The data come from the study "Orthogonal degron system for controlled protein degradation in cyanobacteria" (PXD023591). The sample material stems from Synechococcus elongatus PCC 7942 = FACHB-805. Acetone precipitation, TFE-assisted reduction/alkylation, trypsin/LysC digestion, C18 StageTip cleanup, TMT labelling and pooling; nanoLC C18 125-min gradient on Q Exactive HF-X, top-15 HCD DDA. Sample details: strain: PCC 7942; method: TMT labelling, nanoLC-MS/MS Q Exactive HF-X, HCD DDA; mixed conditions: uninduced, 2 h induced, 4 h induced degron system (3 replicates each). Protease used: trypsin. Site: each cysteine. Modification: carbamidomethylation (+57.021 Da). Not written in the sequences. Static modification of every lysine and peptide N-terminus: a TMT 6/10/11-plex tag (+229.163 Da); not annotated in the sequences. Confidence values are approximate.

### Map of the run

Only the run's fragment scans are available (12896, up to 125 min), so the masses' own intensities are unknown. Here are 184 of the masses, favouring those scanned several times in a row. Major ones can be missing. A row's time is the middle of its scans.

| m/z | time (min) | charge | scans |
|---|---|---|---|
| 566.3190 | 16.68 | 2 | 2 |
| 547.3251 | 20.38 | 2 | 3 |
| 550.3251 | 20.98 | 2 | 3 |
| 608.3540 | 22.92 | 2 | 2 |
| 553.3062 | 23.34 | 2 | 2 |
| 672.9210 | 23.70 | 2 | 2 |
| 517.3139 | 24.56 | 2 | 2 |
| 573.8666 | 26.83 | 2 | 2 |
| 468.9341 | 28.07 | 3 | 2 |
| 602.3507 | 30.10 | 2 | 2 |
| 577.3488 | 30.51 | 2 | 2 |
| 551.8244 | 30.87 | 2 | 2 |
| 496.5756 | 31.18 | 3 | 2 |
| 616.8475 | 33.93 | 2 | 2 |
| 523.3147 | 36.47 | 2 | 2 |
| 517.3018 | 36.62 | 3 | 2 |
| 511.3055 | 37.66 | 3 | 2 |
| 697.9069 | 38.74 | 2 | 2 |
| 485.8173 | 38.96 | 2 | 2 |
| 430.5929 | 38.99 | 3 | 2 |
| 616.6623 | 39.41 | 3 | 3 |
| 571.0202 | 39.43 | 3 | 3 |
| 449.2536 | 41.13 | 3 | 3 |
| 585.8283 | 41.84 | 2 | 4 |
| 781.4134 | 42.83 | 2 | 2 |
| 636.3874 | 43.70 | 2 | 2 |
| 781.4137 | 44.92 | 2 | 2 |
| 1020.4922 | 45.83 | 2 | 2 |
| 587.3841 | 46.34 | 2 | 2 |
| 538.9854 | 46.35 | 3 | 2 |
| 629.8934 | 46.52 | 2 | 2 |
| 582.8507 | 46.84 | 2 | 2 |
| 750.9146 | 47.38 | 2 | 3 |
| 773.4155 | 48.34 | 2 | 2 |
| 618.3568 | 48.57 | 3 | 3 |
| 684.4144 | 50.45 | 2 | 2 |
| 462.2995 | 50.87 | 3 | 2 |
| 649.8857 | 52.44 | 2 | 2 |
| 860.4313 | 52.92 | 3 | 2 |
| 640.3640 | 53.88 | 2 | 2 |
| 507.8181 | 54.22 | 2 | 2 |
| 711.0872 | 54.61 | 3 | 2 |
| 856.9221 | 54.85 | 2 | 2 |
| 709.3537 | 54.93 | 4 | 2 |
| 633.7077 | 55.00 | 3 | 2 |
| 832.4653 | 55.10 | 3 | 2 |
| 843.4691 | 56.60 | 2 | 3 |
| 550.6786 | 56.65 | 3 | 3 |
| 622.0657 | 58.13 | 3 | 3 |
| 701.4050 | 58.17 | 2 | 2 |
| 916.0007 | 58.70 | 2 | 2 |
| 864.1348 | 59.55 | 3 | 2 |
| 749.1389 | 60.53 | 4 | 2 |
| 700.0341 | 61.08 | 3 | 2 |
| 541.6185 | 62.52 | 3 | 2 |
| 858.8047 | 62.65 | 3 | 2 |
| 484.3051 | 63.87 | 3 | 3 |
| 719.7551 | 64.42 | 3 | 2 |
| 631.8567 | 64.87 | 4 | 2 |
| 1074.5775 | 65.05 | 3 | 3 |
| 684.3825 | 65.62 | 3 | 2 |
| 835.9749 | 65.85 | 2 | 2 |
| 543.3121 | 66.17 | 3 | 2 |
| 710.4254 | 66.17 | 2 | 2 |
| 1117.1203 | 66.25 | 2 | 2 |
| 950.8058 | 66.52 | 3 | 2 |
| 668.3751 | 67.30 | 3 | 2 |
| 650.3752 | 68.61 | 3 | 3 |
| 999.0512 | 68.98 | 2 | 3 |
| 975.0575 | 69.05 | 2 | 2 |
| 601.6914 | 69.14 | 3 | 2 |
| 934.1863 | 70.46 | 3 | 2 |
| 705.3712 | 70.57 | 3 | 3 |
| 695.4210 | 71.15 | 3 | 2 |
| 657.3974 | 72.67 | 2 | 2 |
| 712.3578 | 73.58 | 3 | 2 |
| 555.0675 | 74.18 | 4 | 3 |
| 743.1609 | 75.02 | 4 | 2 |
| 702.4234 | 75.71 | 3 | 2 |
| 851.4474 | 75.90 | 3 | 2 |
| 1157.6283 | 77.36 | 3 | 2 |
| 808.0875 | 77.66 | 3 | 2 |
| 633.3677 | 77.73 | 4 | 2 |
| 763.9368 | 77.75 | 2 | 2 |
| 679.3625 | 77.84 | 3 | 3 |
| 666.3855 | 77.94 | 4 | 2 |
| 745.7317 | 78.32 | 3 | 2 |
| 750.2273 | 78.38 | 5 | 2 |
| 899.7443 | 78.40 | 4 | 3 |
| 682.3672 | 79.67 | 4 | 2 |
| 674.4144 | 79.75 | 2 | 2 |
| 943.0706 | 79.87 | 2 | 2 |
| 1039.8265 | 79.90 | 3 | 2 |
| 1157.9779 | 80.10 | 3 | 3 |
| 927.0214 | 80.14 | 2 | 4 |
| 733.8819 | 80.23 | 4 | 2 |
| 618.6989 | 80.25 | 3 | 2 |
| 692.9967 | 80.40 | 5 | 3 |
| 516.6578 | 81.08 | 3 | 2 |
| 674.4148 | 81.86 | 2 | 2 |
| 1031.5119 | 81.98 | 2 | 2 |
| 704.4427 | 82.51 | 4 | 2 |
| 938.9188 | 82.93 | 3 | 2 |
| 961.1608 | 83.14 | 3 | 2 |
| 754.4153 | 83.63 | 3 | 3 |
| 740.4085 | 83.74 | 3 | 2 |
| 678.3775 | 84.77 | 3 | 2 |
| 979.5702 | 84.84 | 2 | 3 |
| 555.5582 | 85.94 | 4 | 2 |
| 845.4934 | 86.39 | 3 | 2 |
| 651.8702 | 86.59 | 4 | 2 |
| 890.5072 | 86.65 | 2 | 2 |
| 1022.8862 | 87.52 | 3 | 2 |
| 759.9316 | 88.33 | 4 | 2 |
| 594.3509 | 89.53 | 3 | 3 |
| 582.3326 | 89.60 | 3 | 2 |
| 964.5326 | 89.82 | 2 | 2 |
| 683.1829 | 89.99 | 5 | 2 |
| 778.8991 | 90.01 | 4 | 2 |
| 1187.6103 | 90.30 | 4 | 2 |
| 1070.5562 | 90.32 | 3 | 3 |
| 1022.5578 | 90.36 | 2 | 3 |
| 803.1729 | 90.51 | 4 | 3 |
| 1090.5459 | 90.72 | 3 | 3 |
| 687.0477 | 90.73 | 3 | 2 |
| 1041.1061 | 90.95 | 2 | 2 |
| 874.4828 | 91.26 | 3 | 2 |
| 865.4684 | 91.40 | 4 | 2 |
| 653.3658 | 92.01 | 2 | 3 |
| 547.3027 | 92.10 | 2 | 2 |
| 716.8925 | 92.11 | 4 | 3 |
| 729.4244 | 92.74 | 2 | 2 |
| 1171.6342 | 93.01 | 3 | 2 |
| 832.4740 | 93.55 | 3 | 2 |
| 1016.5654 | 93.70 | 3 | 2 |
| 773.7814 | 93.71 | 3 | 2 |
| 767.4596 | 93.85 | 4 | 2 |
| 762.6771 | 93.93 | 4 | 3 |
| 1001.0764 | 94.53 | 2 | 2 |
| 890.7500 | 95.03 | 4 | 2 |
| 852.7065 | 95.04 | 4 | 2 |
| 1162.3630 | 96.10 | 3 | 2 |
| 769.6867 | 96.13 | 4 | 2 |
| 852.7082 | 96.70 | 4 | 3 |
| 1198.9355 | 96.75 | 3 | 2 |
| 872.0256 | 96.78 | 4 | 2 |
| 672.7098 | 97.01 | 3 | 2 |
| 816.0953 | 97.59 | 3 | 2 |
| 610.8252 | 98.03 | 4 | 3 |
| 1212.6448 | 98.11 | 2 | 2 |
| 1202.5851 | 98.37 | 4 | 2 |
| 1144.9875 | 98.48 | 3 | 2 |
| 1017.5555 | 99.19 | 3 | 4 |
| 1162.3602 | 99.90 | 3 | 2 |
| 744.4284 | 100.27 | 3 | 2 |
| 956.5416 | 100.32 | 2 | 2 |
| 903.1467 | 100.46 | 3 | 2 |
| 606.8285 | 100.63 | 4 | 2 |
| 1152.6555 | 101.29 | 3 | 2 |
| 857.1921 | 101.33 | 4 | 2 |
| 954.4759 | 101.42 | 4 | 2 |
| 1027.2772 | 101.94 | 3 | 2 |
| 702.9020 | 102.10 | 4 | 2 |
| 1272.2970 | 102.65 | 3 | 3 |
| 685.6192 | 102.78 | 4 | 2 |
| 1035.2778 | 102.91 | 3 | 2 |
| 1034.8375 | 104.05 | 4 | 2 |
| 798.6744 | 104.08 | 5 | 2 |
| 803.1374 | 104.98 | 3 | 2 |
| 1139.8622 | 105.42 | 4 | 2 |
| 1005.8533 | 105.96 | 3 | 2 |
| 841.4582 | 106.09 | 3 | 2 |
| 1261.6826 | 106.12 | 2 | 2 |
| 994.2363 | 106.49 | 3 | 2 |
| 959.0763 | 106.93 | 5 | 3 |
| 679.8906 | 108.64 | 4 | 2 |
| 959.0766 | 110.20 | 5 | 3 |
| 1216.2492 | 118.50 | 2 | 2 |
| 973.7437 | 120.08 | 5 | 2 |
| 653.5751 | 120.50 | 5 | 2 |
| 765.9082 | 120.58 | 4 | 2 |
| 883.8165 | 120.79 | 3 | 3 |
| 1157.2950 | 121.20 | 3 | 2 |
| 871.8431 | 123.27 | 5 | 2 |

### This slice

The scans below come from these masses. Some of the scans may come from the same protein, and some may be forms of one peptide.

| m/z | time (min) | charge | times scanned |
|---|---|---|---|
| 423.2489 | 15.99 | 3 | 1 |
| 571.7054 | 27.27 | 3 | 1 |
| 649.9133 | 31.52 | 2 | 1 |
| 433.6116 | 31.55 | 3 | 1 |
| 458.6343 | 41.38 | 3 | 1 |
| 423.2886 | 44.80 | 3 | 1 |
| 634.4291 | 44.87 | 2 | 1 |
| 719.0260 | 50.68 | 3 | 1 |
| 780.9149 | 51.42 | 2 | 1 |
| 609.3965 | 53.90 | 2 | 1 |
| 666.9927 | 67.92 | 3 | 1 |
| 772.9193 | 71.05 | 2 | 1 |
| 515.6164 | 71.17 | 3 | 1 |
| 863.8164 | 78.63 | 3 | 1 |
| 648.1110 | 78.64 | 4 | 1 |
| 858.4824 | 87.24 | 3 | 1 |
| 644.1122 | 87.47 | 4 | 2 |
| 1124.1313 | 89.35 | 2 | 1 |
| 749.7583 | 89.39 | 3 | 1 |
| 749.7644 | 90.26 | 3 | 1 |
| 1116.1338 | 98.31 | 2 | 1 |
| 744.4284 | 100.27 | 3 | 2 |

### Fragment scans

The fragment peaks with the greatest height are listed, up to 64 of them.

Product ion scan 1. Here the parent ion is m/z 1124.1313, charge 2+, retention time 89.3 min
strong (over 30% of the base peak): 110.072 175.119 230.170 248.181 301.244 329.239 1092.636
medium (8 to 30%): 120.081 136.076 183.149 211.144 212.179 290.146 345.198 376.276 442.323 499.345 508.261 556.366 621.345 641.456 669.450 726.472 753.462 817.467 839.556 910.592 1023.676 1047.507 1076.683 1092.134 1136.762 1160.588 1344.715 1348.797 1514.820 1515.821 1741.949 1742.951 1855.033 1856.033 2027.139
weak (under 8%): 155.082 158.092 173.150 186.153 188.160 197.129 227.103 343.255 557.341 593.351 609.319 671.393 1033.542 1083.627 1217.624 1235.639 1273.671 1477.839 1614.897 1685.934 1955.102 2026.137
Explained peaks: 158.092 y1-NH3, 175.119 y1, 230.170 whole tag, 290.146 y2, 301.244 a1, 329.239 b1, 442.323 b2, 499.345 b3, 556.366 b4, 641.456 a5, 669.450 b5, 726.472 b6, 839.556 b7, 910.592 b8, 1023.676 b9, 1047.507 y10-CH4SO, 1092.134 prec-CH4SO++, 1136.762 b10, 1160.588 y11-CH4SO, 1273.671 y12-CH4SO, 1344.715 y13-CH4SO, 1514.820 y15-CH4SO, 1515.821 y15-CH4SO isotope, 1741.949 y18-CH4SO, 1742.951 y18-CH4SO isotope, 1855.033 y19-CH4SO, 1856.033 y19-CH4SO isotope
Call: VLGGIGIAIISTSQGIM[Oxidation]TDR
ID confidence: high, 99%

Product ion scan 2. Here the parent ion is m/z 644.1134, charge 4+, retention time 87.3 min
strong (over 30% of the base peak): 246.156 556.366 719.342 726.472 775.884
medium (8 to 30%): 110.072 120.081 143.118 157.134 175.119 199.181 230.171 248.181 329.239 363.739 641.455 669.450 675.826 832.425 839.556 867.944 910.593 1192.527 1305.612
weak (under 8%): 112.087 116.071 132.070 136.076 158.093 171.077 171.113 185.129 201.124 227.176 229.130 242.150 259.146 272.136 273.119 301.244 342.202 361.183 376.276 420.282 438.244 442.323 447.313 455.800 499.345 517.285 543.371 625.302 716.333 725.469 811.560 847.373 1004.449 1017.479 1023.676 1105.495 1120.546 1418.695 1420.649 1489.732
Against scan 1, the neutral mass is about 326.18 Da heavier. Shared peaks include that scan's b3, b4, b5, b6, b7, b8, b9 and y1.
Explained peaks: 112.087 imm R-NH3, 143.118 int. LG-CO, 157.134 int. IA-CO, 158.093 y1-NH3, 171.113 int. LG, 175.119 y1, 185.129 int. IA, 199.181 int. II-CO, 201.124 int. IS, 227.176 int. II, 229.130 y2-NH3, 230.171 whole tag, 242.150 int. GIA, 246.156 y2, 259.146 y4++, 272.136 int. DR, 273.119 int. SQG, 301.244 a1, 329.239 b1, 361.183 y3, 442.323 b2, 499.345 b3, 517.285 y4, 556.366 b4, 625.302 y11++, 641.455 a5, 669.450 b5, 675.826 y12++, 716.333 y6-NH3, 719.342 y13++, 726.472 b6, 775.884 y14++, 811.560 a7, 832.425 y15++, 839.556 b7, 847.373 y7-NH3, 867.944 y16++, 910.593 b8, 1017.479 y9-NH3, 1023.676 b9, 1420.649 y13-NH3
Call: VLGGIGIAIISTSQGIMTDRDAR
ID confidence: high, 99%

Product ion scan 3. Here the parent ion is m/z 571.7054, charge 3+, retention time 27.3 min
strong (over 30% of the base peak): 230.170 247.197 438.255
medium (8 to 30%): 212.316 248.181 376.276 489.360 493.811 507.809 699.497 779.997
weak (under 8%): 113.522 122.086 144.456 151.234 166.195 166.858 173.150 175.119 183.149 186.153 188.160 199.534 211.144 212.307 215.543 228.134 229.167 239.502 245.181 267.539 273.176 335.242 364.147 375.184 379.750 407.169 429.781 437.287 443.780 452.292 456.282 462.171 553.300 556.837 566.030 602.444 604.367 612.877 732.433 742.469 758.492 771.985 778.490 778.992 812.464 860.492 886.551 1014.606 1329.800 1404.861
Explained peaks: 230.170 whole tag, 245.181 y2++, 376.276 y1, 379.750 b3++, 443.780 b4++, 489.360 y2, 507.809 b5++, 566.030 prec-NH3+++, 602.444 y3, 604.367 b7-NH3++, 612.877 b7++, 699.497 y4, 758.492 b3, 886.551 b4, 1014.606 b5
Call: GKNQQPIIK
ID confidence: high, 99%

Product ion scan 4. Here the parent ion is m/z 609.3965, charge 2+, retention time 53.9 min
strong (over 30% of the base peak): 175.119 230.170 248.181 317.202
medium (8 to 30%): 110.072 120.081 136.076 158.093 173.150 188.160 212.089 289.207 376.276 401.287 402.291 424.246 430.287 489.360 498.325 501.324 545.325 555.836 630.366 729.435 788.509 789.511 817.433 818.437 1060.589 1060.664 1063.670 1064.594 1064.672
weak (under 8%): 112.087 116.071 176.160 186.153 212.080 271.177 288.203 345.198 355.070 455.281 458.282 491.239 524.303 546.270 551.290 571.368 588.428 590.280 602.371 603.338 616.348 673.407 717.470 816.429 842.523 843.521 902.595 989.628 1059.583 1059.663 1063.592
Explained peaks: 230.170 whole tag, 289.207 a1, 317.202 b1, 376.276 y1, 402.291 a2, 430.287 b2, 489.360 y2, 501.324 b3, 588.428 y3, 602.371 a4, 630.366 b4, 717.470 y4, 729.435 b5, 788.509 y5, 789.511 y5 isotope, 842.523 b6
Call: SIAEVLK
ID confidence: high, 99%

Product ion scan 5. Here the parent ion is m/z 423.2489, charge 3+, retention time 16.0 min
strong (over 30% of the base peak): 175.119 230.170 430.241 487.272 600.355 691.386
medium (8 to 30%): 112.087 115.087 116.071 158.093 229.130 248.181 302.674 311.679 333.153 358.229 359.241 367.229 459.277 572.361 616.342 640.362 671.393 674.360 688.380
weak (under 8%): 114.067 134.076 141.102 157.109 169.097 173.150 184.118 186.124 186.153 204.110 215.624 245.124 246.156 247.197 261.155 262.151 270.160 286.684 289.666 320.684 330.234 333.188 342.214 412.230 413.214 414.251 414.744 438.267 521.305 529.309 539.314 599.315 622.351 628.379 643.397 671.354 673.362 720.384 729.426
Explained peaks: 112.087 imm R-NH3, 157.109 y1-H2O, 158.093 y1-NH3, 175.119 y1, 184.118 b1++, 215.624 y4++, 230.170 whole tag, 245.124 y2-NH3, 261.155 b3-H2O++, 262.151 y2, 270.160 b3++, 311.679 b4-H2O++, 320.684 b4++, 333.188 y3, 367.229 b1, 412.230 y4-H2O, 413.214 y4-NH3, 430.241 y4, 438.267 b2, 459.277 b7-H2O++, 521.305 b3-H2O, 529.309 y5, 539.314 b3, 622.351 b4-H2O, 628.379 y6, 640.362 b4, 729.426 y7
Call: HATTVVPASR
ID confidence: high, 99%

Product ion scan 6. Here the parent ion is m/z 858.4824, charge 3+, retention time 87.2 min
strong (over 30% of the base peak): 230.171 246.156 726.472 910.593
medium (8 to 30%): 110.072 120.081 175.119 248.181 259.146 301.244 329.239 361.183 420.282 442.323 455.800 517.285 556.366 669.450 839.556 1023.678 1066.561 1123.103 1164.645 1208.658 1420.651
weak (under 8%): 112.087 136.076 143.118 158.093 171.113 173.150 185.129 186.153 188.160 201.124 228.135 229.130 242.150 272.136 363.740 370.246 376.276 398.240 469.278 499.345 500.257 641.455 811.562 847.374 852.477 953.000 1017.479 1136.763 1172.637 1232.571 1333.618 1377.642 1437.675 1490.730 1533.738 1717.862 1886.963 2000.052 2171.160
Same neutral mass as scan 2, in a different charge state and at about the same time. The peaks in common include scan 2's b7, b8, b9, y1, y2, y3, y4 and y4++.
Explained peaks: 112.087 imm R-NH3, 143.118 int. LG-CO, 158.093 y1-NH3, 171.113 int. LG, 175.119 y1, 185.129 int. IA, 201.124 int. IS, 228.135 int. LGG, 229.130 y2-NH3, 230.171 whole tag, 242.150 int. GIA, 246.156 y2, 259.146 y4++, 272.136 int. DR, 301.244 a1, 329.239 b1, 361.183 y3, 442.323 b2, 499.345 b3, 500.257 y4-NH3, 517.285 y4, 556.366 b4, 641.455 a5, 669.450 b5, 726.472 b6, 811.562 a7, 839.556 b7, 847.374 y7-NH3, 852.477 prec-H2O+++, 910.593 b8, 953.000 y18++, 1017.479 y9-NH3, 1023.678 b9, 1066.561 y21++, 1123.103 y22++, 1136.763 b10, 1164.645 b21++, 1232.571 y11-NH3, 1333.618 y12-NH3, 1420.651 y13-NH3, 1437.675 y13, 1533.738 y14-NH3, 1717.862 y16-NH3, 1886.963 y18-H2O, 2000.052 y19-H2O
Call: VLGGIGIAIISTSQGIMTDRDAR
ID confidence: high, 99%

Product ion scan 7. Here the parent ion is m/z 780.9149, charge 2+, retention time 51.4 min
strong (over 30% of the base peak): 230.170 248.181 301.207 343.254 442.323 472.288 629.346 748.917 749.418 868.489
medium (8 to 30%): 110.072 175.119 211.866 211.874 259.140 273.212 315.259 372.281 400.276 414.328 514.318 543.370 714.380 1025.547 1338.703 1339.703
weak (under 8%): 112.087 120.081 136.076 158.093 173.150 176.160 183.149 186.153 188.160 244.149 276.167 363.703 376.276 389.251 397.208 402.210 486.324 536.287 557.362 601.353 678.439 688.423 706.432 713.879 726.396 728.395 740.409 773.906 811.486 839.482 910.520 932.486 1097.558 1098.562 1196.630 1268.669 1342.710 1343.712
Explained peaks: 112.087 imm R-NH3, 158.093 y1-NH3, 175.119 y1, 230.170 whole tag, 259.140 y2-NH3, 273.212 a1, 276.167 y2, 301.207 b1, 372.281 a2, 389.251 y3, 397.208 int. DPIA, 400.276 b2, 472.288 y4-CH4SO, 486.324 a3, 514.318 b3, 536.287 y4, 601.353 a4, 629.346 b4, 726.396 b5, 748.917 prec-CH4SO++, 811.486 a6, 839.482 b6, 868.489 y8-CH4SO, 910.520 b7, 932.486 y8, 1025.547 b8, 1097.558 y10-CH4SO, 1098.562 y10-CH4SO isotope, 1196.630 y11-CH4SO
Call: AVNDPIADM[Oxidation]LTR
ID confidence: high, 99%

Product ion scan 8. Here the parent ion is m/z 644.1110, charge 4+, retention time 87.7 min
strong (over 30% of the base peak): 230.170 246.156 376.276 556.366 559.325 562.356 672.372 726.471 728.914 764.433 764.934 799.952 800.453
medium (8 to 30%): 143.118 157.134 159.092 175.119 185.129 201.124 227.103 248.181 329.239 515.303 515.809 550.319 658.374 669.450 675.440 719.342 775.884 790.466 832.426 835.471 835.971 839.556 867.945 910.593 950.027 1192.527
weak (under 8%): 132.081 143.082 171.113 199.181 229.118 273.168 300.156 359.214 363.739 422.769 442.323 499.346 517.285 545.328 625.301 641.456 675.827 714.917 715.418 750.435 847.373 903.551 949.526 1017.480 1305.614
The same precursor as scan 2 and at about the same time. Recurring here: scan 2's y2, y4, y11++, y12++, y13++, y14++, y15++ and y16++.
Explained peaks: 175.119 y1, 230.170 whole tag, 246.156 y2, 329.239 b1, 442.323 b2, 499.346 b3, 517.285 y4, 556.366 b4, 625.301 y11++, 641.456 a5, 669.450 b5, 675.827 y12++, 719.342 y13++, 726.471 b6, 775.884 y14++, 832.426 y15++, 839.556 b7, 847.373 y7-NH3, 867.945 y16++, 910.593 b8, 1017.480 y9-NH3
Call: VLGGIGIAIISTSQGIMTDRDAR
ID confidence: high, 99%

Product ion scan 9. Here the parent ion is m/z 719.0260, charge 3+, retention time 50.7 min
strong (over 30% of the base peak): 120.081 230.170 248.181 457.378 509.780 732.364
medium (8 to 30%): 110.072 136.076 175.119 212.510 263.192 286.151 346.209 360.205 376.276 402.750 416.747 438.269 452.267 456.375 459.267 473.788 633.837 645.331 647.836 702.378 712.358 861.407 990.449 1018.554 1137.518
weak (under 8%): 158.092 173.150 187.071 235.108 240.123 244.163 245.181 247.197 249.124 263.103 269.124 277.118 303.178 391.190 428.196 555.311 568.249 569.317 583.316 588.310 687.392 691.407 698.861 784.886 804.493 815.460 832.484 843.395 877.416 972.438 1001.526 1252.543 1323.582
Explained peaks: 120.081 imm F, 158.092 y1-NH3, 175.119 y1, 187.071 int. EG, 230.170 whole tag, 235.108 int. DF-CO, 249.124 int. FE-CO, 263.103 int. DF, 277.118 int. FE, 286.151 y2-NH3, 303.178 y2, 360.205 b4++, 416.747 b5++, 452.267 b6++, 459.267 y4, 509.780 b7++, 555.311 b3-NH3, 583.316 b8++, 588.310 y5, 645.331 y6, 647.836 b9++, 702.378 b4-NH3, 712.358 b10++, 732.364 y7, 804.493 a5, 815.460 b5-NH3, 832.484 b5, 843.395 y8-H2O, 861.407 y8, 877.416 b14++, 972.438 y9-H2O, 990.449 y9, 1001.526 b7-NH3, 1018.554 b7, 1137.518 y10, 1252.543 y11, 1323.582 y12
Call: REGFIADFEESGEGVQR
ID confidence: high, 99%

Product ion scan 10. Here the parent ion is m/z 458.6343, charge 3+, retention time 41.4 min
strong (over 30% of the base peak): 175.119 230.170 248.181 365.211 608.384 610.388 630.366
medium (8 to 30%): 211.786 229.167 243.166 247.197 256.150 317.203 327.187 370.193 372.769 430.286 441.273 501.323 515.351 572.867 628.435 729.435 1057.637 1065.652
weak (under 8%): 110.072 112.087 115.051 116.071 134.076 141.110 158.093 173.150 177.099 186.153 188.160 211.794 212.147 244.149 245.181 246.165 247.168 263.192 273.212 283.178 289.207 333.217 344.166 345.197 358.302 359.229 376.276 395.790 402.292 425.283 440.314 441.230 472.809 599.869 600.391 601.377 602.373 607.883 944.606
Against scan 4, the neutral mass is about 156.10 Da heavier. The peaks in common include scan 4's b1, b2, b3, b4 and b5. Shifted by that mass: scan 4's y5 to 944.606 (y6 here).
Explained peaks: 112.087 imm R-NH3, 158.093 y1-NH3, 175.119 y1, 230.170 whole tag, 289.207 a1, 317.203 b1, 372.769 y4++, 402.292 a2, 430.286 b2, 472.809 y6++, 501.323 b3, 515.351 y2-NH3, 600.391 b7++, 602.373 a4, 628.435 y3-NH3, 630.366 b4, 729.435 b5, 944.606 y6
Call: SIAEVLKR
ID confidence: high, 99%

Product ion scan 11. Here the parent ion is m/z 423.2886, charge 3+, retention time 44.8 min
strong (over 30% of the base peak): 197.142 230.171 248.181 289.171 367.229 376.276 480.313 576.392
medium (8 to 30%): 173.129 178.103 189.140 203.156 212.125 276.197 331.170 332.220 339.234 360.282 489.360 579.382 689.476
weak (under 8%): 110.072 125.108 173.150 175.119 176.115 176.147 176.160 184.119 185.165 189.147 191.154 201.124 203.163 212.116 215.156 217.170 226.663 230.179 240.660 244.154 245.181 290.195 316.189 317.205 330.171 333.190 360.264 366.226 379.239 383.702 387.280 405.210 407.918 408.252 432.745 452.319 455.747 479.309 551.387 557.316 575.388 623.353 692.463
Explained peaks: 110.072 imm H, 173.129 int. LS-CO, 184.119 b1++, 201.124 int. LS, 230.171 whole tag, 240.660 b2++, 245.181 y2++, 290.195 b3++, 339.234 a1, 367.229 b1, 376.276 y1, 452.319 a2, 480.313 b2, 489.360 y2, 551.387 a3, 576.392 y3, 579.382 b3, 689.476 y4, 692.463 b4
Call: HLVLSLK
ID confidence: high, 99%

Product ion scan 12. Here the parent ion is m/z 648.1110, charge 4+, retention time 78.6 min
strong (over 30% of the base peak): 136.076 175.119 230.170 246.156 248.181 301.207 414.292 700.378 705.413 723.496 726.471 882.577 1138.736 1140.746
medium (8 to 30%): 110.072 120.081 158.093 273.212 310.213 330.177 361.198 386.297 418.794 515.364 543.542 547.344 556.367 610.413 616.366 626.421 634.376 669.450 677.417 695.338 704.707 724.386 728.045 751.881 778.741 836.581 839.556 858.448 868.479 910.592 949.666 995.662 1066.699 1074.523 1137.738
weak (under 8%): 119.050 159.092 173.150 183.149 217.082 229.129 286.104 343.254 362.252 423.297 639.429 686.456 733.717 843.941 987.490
Compared with scan 6, the neutral mass is about 15.99 Da heavier. Shared peaks include scan 6's b4, b5, b6, b7, b8, y1 and y2.
Explained peaks: 158.093 y1-NH3, 175.119 y1, 229.129 y2-NH3, 230.170 whole tag, 246.156 y2, 556.367 b4, 669.450 b5, 726.471 b6, 839.556 b7, 910.592 b8
Call: VLGGIGIAIISTSQGIM[Oxidation]TDRDAR
ID confidence: fairly high, 90%
Likely interfering peptide: LGFSAYSESAPLEWR (3+), giving 361.198 y2, 547.344 b3, 634.376 b4, 700.378 y5, 705.413 b5, 858.448 y7, 868.479 b6, 987.490 y8, 1074.523 y9

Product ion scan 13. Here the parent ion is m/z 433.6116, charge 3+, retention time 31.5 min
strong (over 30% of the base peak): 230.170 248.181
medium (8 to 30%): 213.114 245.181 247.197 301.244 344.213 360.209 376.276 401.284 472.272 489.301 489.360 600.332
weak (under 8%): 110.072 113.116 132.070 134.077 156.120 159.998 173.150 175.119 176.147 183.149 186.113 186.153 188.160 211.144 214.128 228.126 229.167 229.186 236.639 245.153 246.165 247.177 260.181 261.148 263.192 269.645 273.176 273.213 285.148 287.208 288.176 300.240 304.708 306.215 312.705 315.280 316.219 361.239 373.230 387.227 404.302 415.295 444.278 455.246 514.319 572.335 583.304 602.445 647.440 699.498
Against scan 3, the neutral mass is about 414.28 Da lighter. Shared peaks include scan 3's y1, y2, y2++, y3 and y4. Shifted by that mass: scan 3's b3 to 344.213 (b1 here), b4 to 472.272 (b2 here), b5 to 600.332 (b3 here).
Explained peaks: 230.170 whole tag, 245.181 y2++, 316.219 a1, 344.213 b1, 376.276 y1, 444.278 a2, 455.246 b2-NH3, 472.272 b2, 489.360 y2, 572.335 a3, 583.304 b3-NH3, 600.332 b3, 602.445 y3, 699.498 y4
Call: NQQPIIK
ID confidence: high, 99%

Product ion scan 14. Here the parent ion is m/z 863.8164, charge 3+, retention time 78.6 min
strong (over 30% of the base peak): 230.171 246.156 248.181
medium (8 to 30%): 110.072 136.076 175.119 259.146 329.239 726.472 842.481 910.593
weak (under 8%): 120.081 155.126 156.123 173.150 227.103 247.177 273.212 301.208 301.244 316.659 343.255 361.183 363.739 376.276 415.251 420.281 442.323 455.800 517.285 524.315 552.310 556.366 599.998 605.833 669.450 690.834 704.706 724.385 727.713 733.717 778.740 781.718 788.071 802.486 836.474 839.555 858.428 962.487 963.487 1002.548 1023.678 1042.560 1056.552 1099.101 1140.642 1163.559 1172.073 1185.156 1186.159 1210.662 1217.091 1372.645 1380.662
The same neutral mass as scan 12, at another charge and at about the same time. Shared peaks include that scan's b4, b5, b6, b7, b8, y1 and y2.
Explained peaks: 175.119 y1, 230.171 whole tag, 246.156 y2, 259.146 y4++, 301.244 a1, 316.659 y5++, 329.239 b1, 361.183 y3, 442.323 b2, 517.285 y4, 556.366 b4, 669.450 b5, 726.472 b6, 839.555 b7, 842.481 prec-CH4SO+++, 910.593 b8, 1023.678 b9
Call: VLGGIGIAIISTSQGIM[Oxidation]TDRDAR
ID confidence: high, 99%

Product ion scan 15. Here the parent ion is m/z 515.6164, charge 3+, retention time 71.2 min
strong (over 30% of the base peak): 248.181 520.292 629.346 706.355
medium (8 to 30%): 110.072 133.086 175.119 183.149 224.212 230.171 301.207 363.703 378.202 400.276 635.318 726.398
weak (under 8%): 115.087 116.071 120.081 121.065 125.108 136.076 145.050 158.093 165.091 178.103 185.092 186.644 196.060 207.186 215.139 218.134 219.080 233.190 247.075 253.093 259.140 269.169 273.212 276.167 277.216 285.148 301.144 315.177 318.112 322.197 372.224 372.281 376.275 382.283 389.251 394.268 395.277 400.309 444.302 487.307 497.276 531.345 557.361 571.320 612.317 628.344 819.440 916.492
Against scan 7, this peptide measures about 15.99 Da lighter. The peaks in common include that scan's b1, b2, b4, b5, y1, y2 and y3. Shifted by that mass: that scan's y4 to 520.292, y8 to 916.492.
Explained peaks: 158.093 y1-NH3, 175.119 y1, 215.139 int. LT, 219.080 int. DM-CO, 230.171 whole tag, 247.075 int. DM, 259.140 y2-NH3, 273.212 a1, 276.167 y2, 301.207 b1, 318.112 int. ADM, 372.224 y3-NH3, 372.281 a2, 389.251 y3, 400.276 b2, 520.292 y4, 612.317 b4-NH3, 629.346 b4, 635.318 y5, 706.355 y6, 726.398 b5, 819.440 y7, 916.492 y8
Call: AVNDPIADMLTR
ID confidence: high, 99%

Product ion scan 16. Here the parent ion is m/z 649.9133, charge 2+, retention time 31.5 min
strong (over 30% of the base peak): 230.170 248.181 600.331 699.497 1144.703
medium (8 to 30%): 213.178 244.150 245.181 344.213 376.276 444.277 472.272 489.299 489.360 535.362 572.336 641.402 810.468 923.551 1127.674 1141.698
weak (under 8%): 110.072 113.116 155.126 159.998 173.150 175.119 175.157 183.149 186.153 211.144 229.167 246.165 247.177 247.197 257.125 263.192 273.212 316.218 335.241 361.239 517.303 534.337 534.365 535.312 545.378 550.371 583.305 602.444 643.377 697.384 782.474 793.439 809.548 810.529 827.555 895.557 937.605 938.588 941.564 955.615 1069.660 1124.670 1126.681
The same neutral mass as scan 13, at another charge and at about the same time. The peaks in common include that scan's b1, b2, b3, y1, y2, y3 and y4.
Explained peaks: 183.149 int. PI-CO, 211.144 int. PI, 230.170 whole tag, 257.125 int. QQ, 316.218 a1, 344.213 b1, 376.276 y1, 444.277 a2, 472.272 b2, 489.360 y2, 572.336 a3, 583.305 b3-NH3, 600.331 b3, 602.444 y3, 641.402 prec-NH3++, 697.384 b4, 699.497 y4, 782.474 a5, 793.439 b5-NH3, 810.468 b5, 810.529 y5-NH3, 827.555 y5, 895.557 a6, 923.551 b6, 938.588 y6-NH3, 955.615 y6
Call: NQQPIIK
ID confidence: high, 99%

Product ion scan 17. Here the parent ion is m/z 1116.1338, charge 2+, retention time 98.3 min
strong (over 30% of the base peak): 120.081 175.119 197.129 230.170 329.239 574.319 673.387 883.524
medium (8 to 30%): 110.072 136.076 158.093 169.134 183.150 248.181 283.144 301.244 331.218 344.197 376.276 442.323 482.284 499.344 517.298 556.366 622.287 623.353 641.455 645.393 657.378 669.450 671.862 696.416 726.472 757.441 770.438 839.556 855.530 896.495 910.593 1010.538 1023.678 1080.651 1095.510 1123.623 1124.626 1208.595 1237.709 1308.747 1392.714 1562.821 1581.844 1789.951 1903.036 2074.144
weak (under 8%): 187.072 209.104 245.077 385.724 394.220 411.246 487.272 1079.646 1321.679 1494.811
Against scan 1, the neutral mass is about 15.99 Da lighter. The peaks in common include that scan's b3, b4, b5, b6, b7, b8, b9 and y1.
Explained peaks: 158.093 y1-NH3, 175.119 y1, 230.170 whole tag, 301.244 a1, 329.239 b1, 442.323 b2, 499.344 b3, 556.366 b4, 641.455 a5, 669.450 b5, 726.472 b6, 839.556 b7, 910.593 b8, 1023.678 b9, 1095.510 y10, 1208.595 y11, 1321.679 y12, 1392.714 y13, 1562.821 y15, 1789.951 y18, 1903.036 y19
Call: VLGGIGIAIISTSQGIMTDR
ID confidence: high, 99%
Likely interfering peptide: TWGVPIPVFYDEESGEALLNAETIAHVR (3+), giving 411.246 y3, 482.284 y4, 517.298 b2, 574.319 b3, 673.387 b4, 696.416 y6, 770.438 b5, 883.524 b6, 896.495 y8, 1010.538 y9, 1079.646 b8, 1123.623 y10

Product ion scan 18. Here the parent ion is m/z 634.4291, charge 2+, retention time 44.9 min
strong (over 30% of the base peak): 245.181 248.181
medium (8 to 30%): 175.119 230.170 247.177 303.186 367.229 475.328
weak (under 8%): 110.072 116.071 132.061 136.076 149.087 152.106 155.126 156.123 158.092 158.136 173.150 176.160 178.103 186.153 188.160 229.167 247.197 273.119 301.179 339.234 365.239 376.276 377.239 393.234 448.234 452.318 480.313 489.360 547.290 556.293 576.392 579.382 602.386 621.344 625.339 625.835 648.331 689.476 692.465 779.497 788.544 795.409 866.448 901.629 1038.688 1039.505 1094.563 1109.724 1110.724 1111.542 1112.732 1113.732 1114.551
Same neutral mass as scan 11, in a different charge state and at about the same time. Shared peaks include that scan's b1, b2, b3, b4, y1, y2, y3 and y4.
Explained peaks: 110.072 imm H, 230.170 whole tag, 339.234 a1, 367.229 b1, 376.276 y1, 452.318 a2, 480.313 b2, 489.360 y2, 576.392 y3, 579.382 b3, 689.476 y4, 692.465 b4, 779.497 b5, 788.544 y5, 901.629 y6
Call: HLVLSLK
ID confidence: high, 99%
Likely interfering peptide: YLDSSALDR (2+), giving 175.119 y1, 621.344 b3, 648.331 y6, 795.409 b5, 866.448 b6, 1094.563 b8

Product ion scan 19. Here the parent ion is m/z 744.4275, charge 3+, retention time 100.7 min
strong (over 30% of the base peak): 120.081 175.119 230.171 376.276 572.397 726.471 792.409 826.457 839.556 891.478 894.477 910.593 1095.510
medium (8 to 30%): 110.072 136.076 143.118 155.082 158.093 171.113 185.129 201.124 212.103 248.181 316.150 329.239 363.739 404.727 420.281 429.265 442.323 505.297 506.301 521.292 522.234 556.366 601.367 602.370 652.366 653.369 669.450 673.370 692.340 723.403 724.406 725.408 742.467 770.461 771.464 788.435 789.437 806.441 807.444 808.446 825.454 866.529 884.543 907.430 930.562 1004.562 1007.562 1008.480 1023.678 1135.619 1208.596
The same neutral mass as scan 17, at another charge, but 2 min later. The peaks in common include that scan's b5, b6, b7, b8, b9, y1, y10 and y11.
Explained peaks: 158.093 y1-NH3, 175.119 y1, 230.171 whole tag, 329.239 b1, 442.323 b2, 522.234 y4, 556.366 b4, 669.450 b5, 692.340 y6, 726.471 b6, 839.556 b7, 907.430 y8, 910.593 b8, 1008.480 y9, 1023.678 b9, 1095.510 y10, 1208.596 y11
Call: VLGGIGIAIISTSQGIMTDR
ID confidence: high, 99%

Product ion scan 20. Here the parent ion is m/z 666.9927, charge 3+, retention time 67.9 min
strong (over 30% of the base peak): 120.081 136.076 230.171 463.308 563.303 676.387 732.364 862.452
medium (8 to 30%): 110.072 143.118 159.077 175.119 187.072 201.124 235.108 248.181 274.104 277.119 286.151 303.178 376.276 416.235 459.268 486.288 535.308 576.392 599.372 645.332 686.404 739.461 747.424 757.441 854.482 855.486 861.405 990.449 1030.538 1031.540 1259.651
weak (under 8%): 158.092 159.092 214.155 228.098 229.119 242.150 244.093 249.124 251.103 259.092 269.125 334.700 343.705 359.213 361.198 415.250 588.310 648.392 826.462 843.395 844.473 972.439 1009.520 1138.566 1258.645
Relative to scan 9, this peptide measures about 156.10 Da lighter. The peaks in common include scan 9's y1, y2, y4, y5, y6, y7, y8 and y9. Shifted by that mass: that scan's b5 to 676.387 (b4 here), b7 to 862.452 (b6 here).
Explained peaks: 120.081 imm F, 158.092 y1-NH3, 159.077 int. AD-CO, 175.119 y1, 187.072 int. AD, 230.171 whole tag, 244.093 int. GEG, 249.124 int. FE-CO, 259.092 int. EE, 274.104 int. ESG, 277.119 int. FE, 286.151 y2-NH3, 303.178 y2, 359.213 b1, 416.235 b2, 459.268 y4, 535.308 a3, 563.303 b3, 588.310 y5, 645.332 y6, 648.392 a4, 676.387 b4, 732.364 y7, 747.424 b5, 843.395 y8-H2O, 861.405 y8, 862.452 b6, 972.439 y9-H2O, 990.449 y9, 1009.520 b7, 1138.566 b8
Call: EGFIADFEESGEGVQR
ID confidence: high, 99%
Likely interfering peptide: GQALSASADIDYLSK (3+), giving 376.276 y1, 415.250 b2, 463.308 y2, 486.288 b3, 576.392 y3, 599.372 b4, 686.404 b5, 757.441 b6, 844.473 b7, 854.482 y5, 1030.538 b9, 1258.645 b11

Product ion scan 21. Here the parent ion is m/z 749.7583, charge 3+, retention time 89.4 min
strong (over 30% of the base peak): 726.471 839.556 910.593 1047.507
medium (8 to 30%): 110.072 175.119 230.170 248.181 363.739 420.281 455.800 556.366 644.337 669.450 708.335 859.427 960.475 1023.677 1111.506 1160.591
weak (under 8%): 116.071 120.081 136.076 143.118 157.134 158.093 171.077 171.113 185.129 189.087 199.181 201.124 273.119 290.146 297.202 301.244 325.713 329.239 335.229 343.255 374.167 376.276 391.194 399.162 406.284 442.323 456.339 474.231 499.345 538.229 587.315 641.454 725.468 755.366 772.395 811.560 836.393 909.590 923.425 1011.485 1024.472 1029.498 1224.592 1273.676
Same neutral mass as scan 1, in a different charge state and at about the same time. Shared peaks include that scan's b4, b5, b6, b7, b8, b9, y1 and y2.
Explained peaks: 143.118 int. LG-CO, 157.134 int. IA-CO, 158.093 y1-NH3, 171.077 int. ST-H2O, 171.113 int. LG, 175.119 y1, 185.129 int. IA, 189.087 int. ST, 201.124 int. IS, 230.170 whole tag, 273.119 y2-NH3, 290.146 y2, 301.244 a1, 329.239 b1, 374.167 y3-NH3, 391.194 y3, 442.323 b2, 474.231 y4-CH4SO, 499.345 b3, 538.229 y4, 556.366 b4, 587.315 y5-CH4SO, 641.454 a5, 644.337 y6-CH4SO, 669.450 b5, 708.335 y6, 726.471 b6, 772.395 y7-CH4SO, 811.560 a7, 836.393 y7, 839.556 b7, 859.427 y8-CH4SO, 910.593 b8, 923.425 y8, 960.475 y9-CH4SO, 1023.677 b9, 1024.472 y9, 1047.507 y10-CH4SO, 1111.506 y10, 1160.591 y11-CH4SO, 1224.592 y11, 1273.676 y12-CH4SO
Call: VLGGIGIAIISTSQGIM[Oxidation]TDR
ID confidence: high, 99%

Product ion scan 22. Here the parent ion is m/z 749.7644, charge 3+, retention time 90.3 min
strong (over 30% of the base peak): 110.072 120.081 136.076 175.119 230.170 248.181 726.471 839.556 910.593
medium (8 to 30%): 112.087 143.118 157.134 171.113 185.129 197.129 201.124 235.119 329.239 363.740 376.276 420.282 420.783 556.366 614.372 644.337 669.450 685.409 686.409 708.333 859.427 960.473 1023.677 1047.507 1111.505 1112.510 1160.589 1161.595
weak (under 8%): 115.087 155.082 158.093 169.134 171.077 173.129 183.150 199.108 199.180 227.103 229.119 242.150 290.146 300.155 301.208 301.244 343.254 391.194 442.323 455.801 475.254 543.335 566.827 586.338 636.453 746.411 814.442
Same precursor as scan 21. Recurring here: scan 21's b7, b8, b9, y1, y2, y3, y6 and y10.
Explained peaks: 112.087 imm R-NH3, 158.093 y1-NH3, 175.119 y1, 230.170 whole tag, 242.150 int. GIA, 290.146 y2, 301.244 a1, 329.239 b1, 391.194 y3, 442.323 b2, 556.366 b4, 644.337 y6-CH4SO, 669.450 b5, 708.333 y6, 726.471 b6, 839.556 b7, 859.427 y8-CH4SO, 910.593 b8, 960.473 y9-CH4SO, 1023.677 b9, 1047.507 y10-CH4SO, 1111.505 y10, 1112.510 y10 isotope, 1160.589 y11-CH4SO, 1161.595 y11-CH4SO isotope
Call: VLGGIGIAIISTSQGIM[Oxidation]TDR
ID confidence: fairly high, 90%

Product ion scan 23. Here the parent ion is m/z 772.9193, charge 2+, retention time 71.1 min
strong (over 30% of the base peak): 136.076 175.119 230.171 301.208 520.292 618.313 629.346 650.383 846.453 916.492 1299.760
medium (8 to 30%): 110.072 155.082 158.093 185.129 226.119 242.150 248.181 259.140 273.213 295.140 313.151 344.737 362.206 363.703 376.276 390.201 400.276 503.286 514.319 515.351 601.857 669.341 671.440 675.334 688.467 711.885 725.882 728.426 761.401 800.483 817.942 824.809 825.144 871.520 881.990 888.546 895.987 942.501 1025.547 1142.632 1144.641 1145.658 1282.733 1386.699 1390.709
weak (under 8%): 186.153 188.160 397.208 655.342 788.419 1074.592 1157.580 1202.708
The same neutral mass as scan 15, at another charge and at about the same time. The peaks in common include that scan's b1, b2, b4, y1, y4 and y8.
Explained peaks: 158.093 y1-NH3, 175.119 y1, 230.171 whole tag, 259.140 y2-NH3, 273.213 a1, 301.208 b1, 397.208 int. DPIA, 400.276 b2, 514.319 b3, 520.292 y4, 629.346 b4, 916.492 y8, 1025.547 b8
Call: AVNDPIADMLTR
ID confidence: high, 99%

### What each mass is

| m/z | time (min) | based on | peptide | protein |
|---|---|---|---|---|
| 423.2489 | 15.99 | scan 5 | HATTVVPASR | rpsH |
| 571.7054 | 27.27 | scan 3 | GKNQQPIIK | rpsH |
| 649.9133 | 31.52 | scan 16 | NQQPIIK | rpsH |
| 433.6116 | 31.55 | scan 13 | NQQPIIK | rpsH |
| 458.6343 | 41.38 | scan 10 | SIAEVLKR | rpsH |
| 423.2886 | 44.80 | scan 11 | HLVLSLK | rpsH |
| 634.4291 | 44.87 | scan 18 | HLVLSLK | rpsH |
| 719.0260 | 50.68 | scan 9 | REGFIADFEESGEGVQR | rpsH |
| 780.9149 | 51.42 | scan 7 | AVNDPIADM[Oxidation]LTR | rpsH |
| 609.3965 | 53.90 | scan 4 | SIAEVLK | rpsH |
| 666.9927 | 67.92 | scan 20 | EGFIADFEESGEGVQR | rpsH |
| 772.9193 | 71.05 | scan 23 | AVNDPIADMLTR | rpsH |
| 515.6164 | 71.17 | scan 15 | AVNDPIADMLTR | rpsH |
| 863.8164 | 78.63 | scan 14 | VLGGIGIAIISTSQGIM[Oxidation]TDRDAR | rpsH |
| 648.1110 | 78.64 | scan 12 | VLGGIGIAIISTSQGIM[Oxidation]TDRDAR | rpsH |
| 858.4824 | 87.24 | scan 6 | VLGGIGIAIISTSQGIMTDRDAR | rpsH |
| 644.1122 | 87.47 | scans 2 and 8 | VLGGIGIAIISTSQGIMTDRDAR | rpsH |
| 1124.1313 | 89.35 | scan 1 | VLGGIGIAIISTSQGIM[Oxidation]TDR | rpsH |
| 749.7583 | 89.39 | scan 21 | VLGGIGIAIISTSQGIM[Oxidation]TDR | rpsH |
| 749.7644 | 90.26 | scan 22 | VLGGIGIAIISTSQGIM[Oxidation]TDR | rpsH |
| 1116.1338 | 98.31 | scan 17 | VLGGIGIAIISTSQGIMTDR | rpsH |
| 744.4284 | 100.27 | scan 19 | VLGGIGIAIISTSQGIMTDR | rpsH |

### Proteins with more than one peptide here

- Scans 1, 2, 3, 4, 5, 6, 7, 8, 9, 10, 11, 12, 13, 14, 15, 16, 17, 18, 19, 20, 21, 22 and 23: 11 peptides of Small ribosomal subunit protein uS8 (rpsH, Q31L20). These scans cover residues 2-13, 22-31, 35-65, 68-76 and 98-120 of its 133 residues.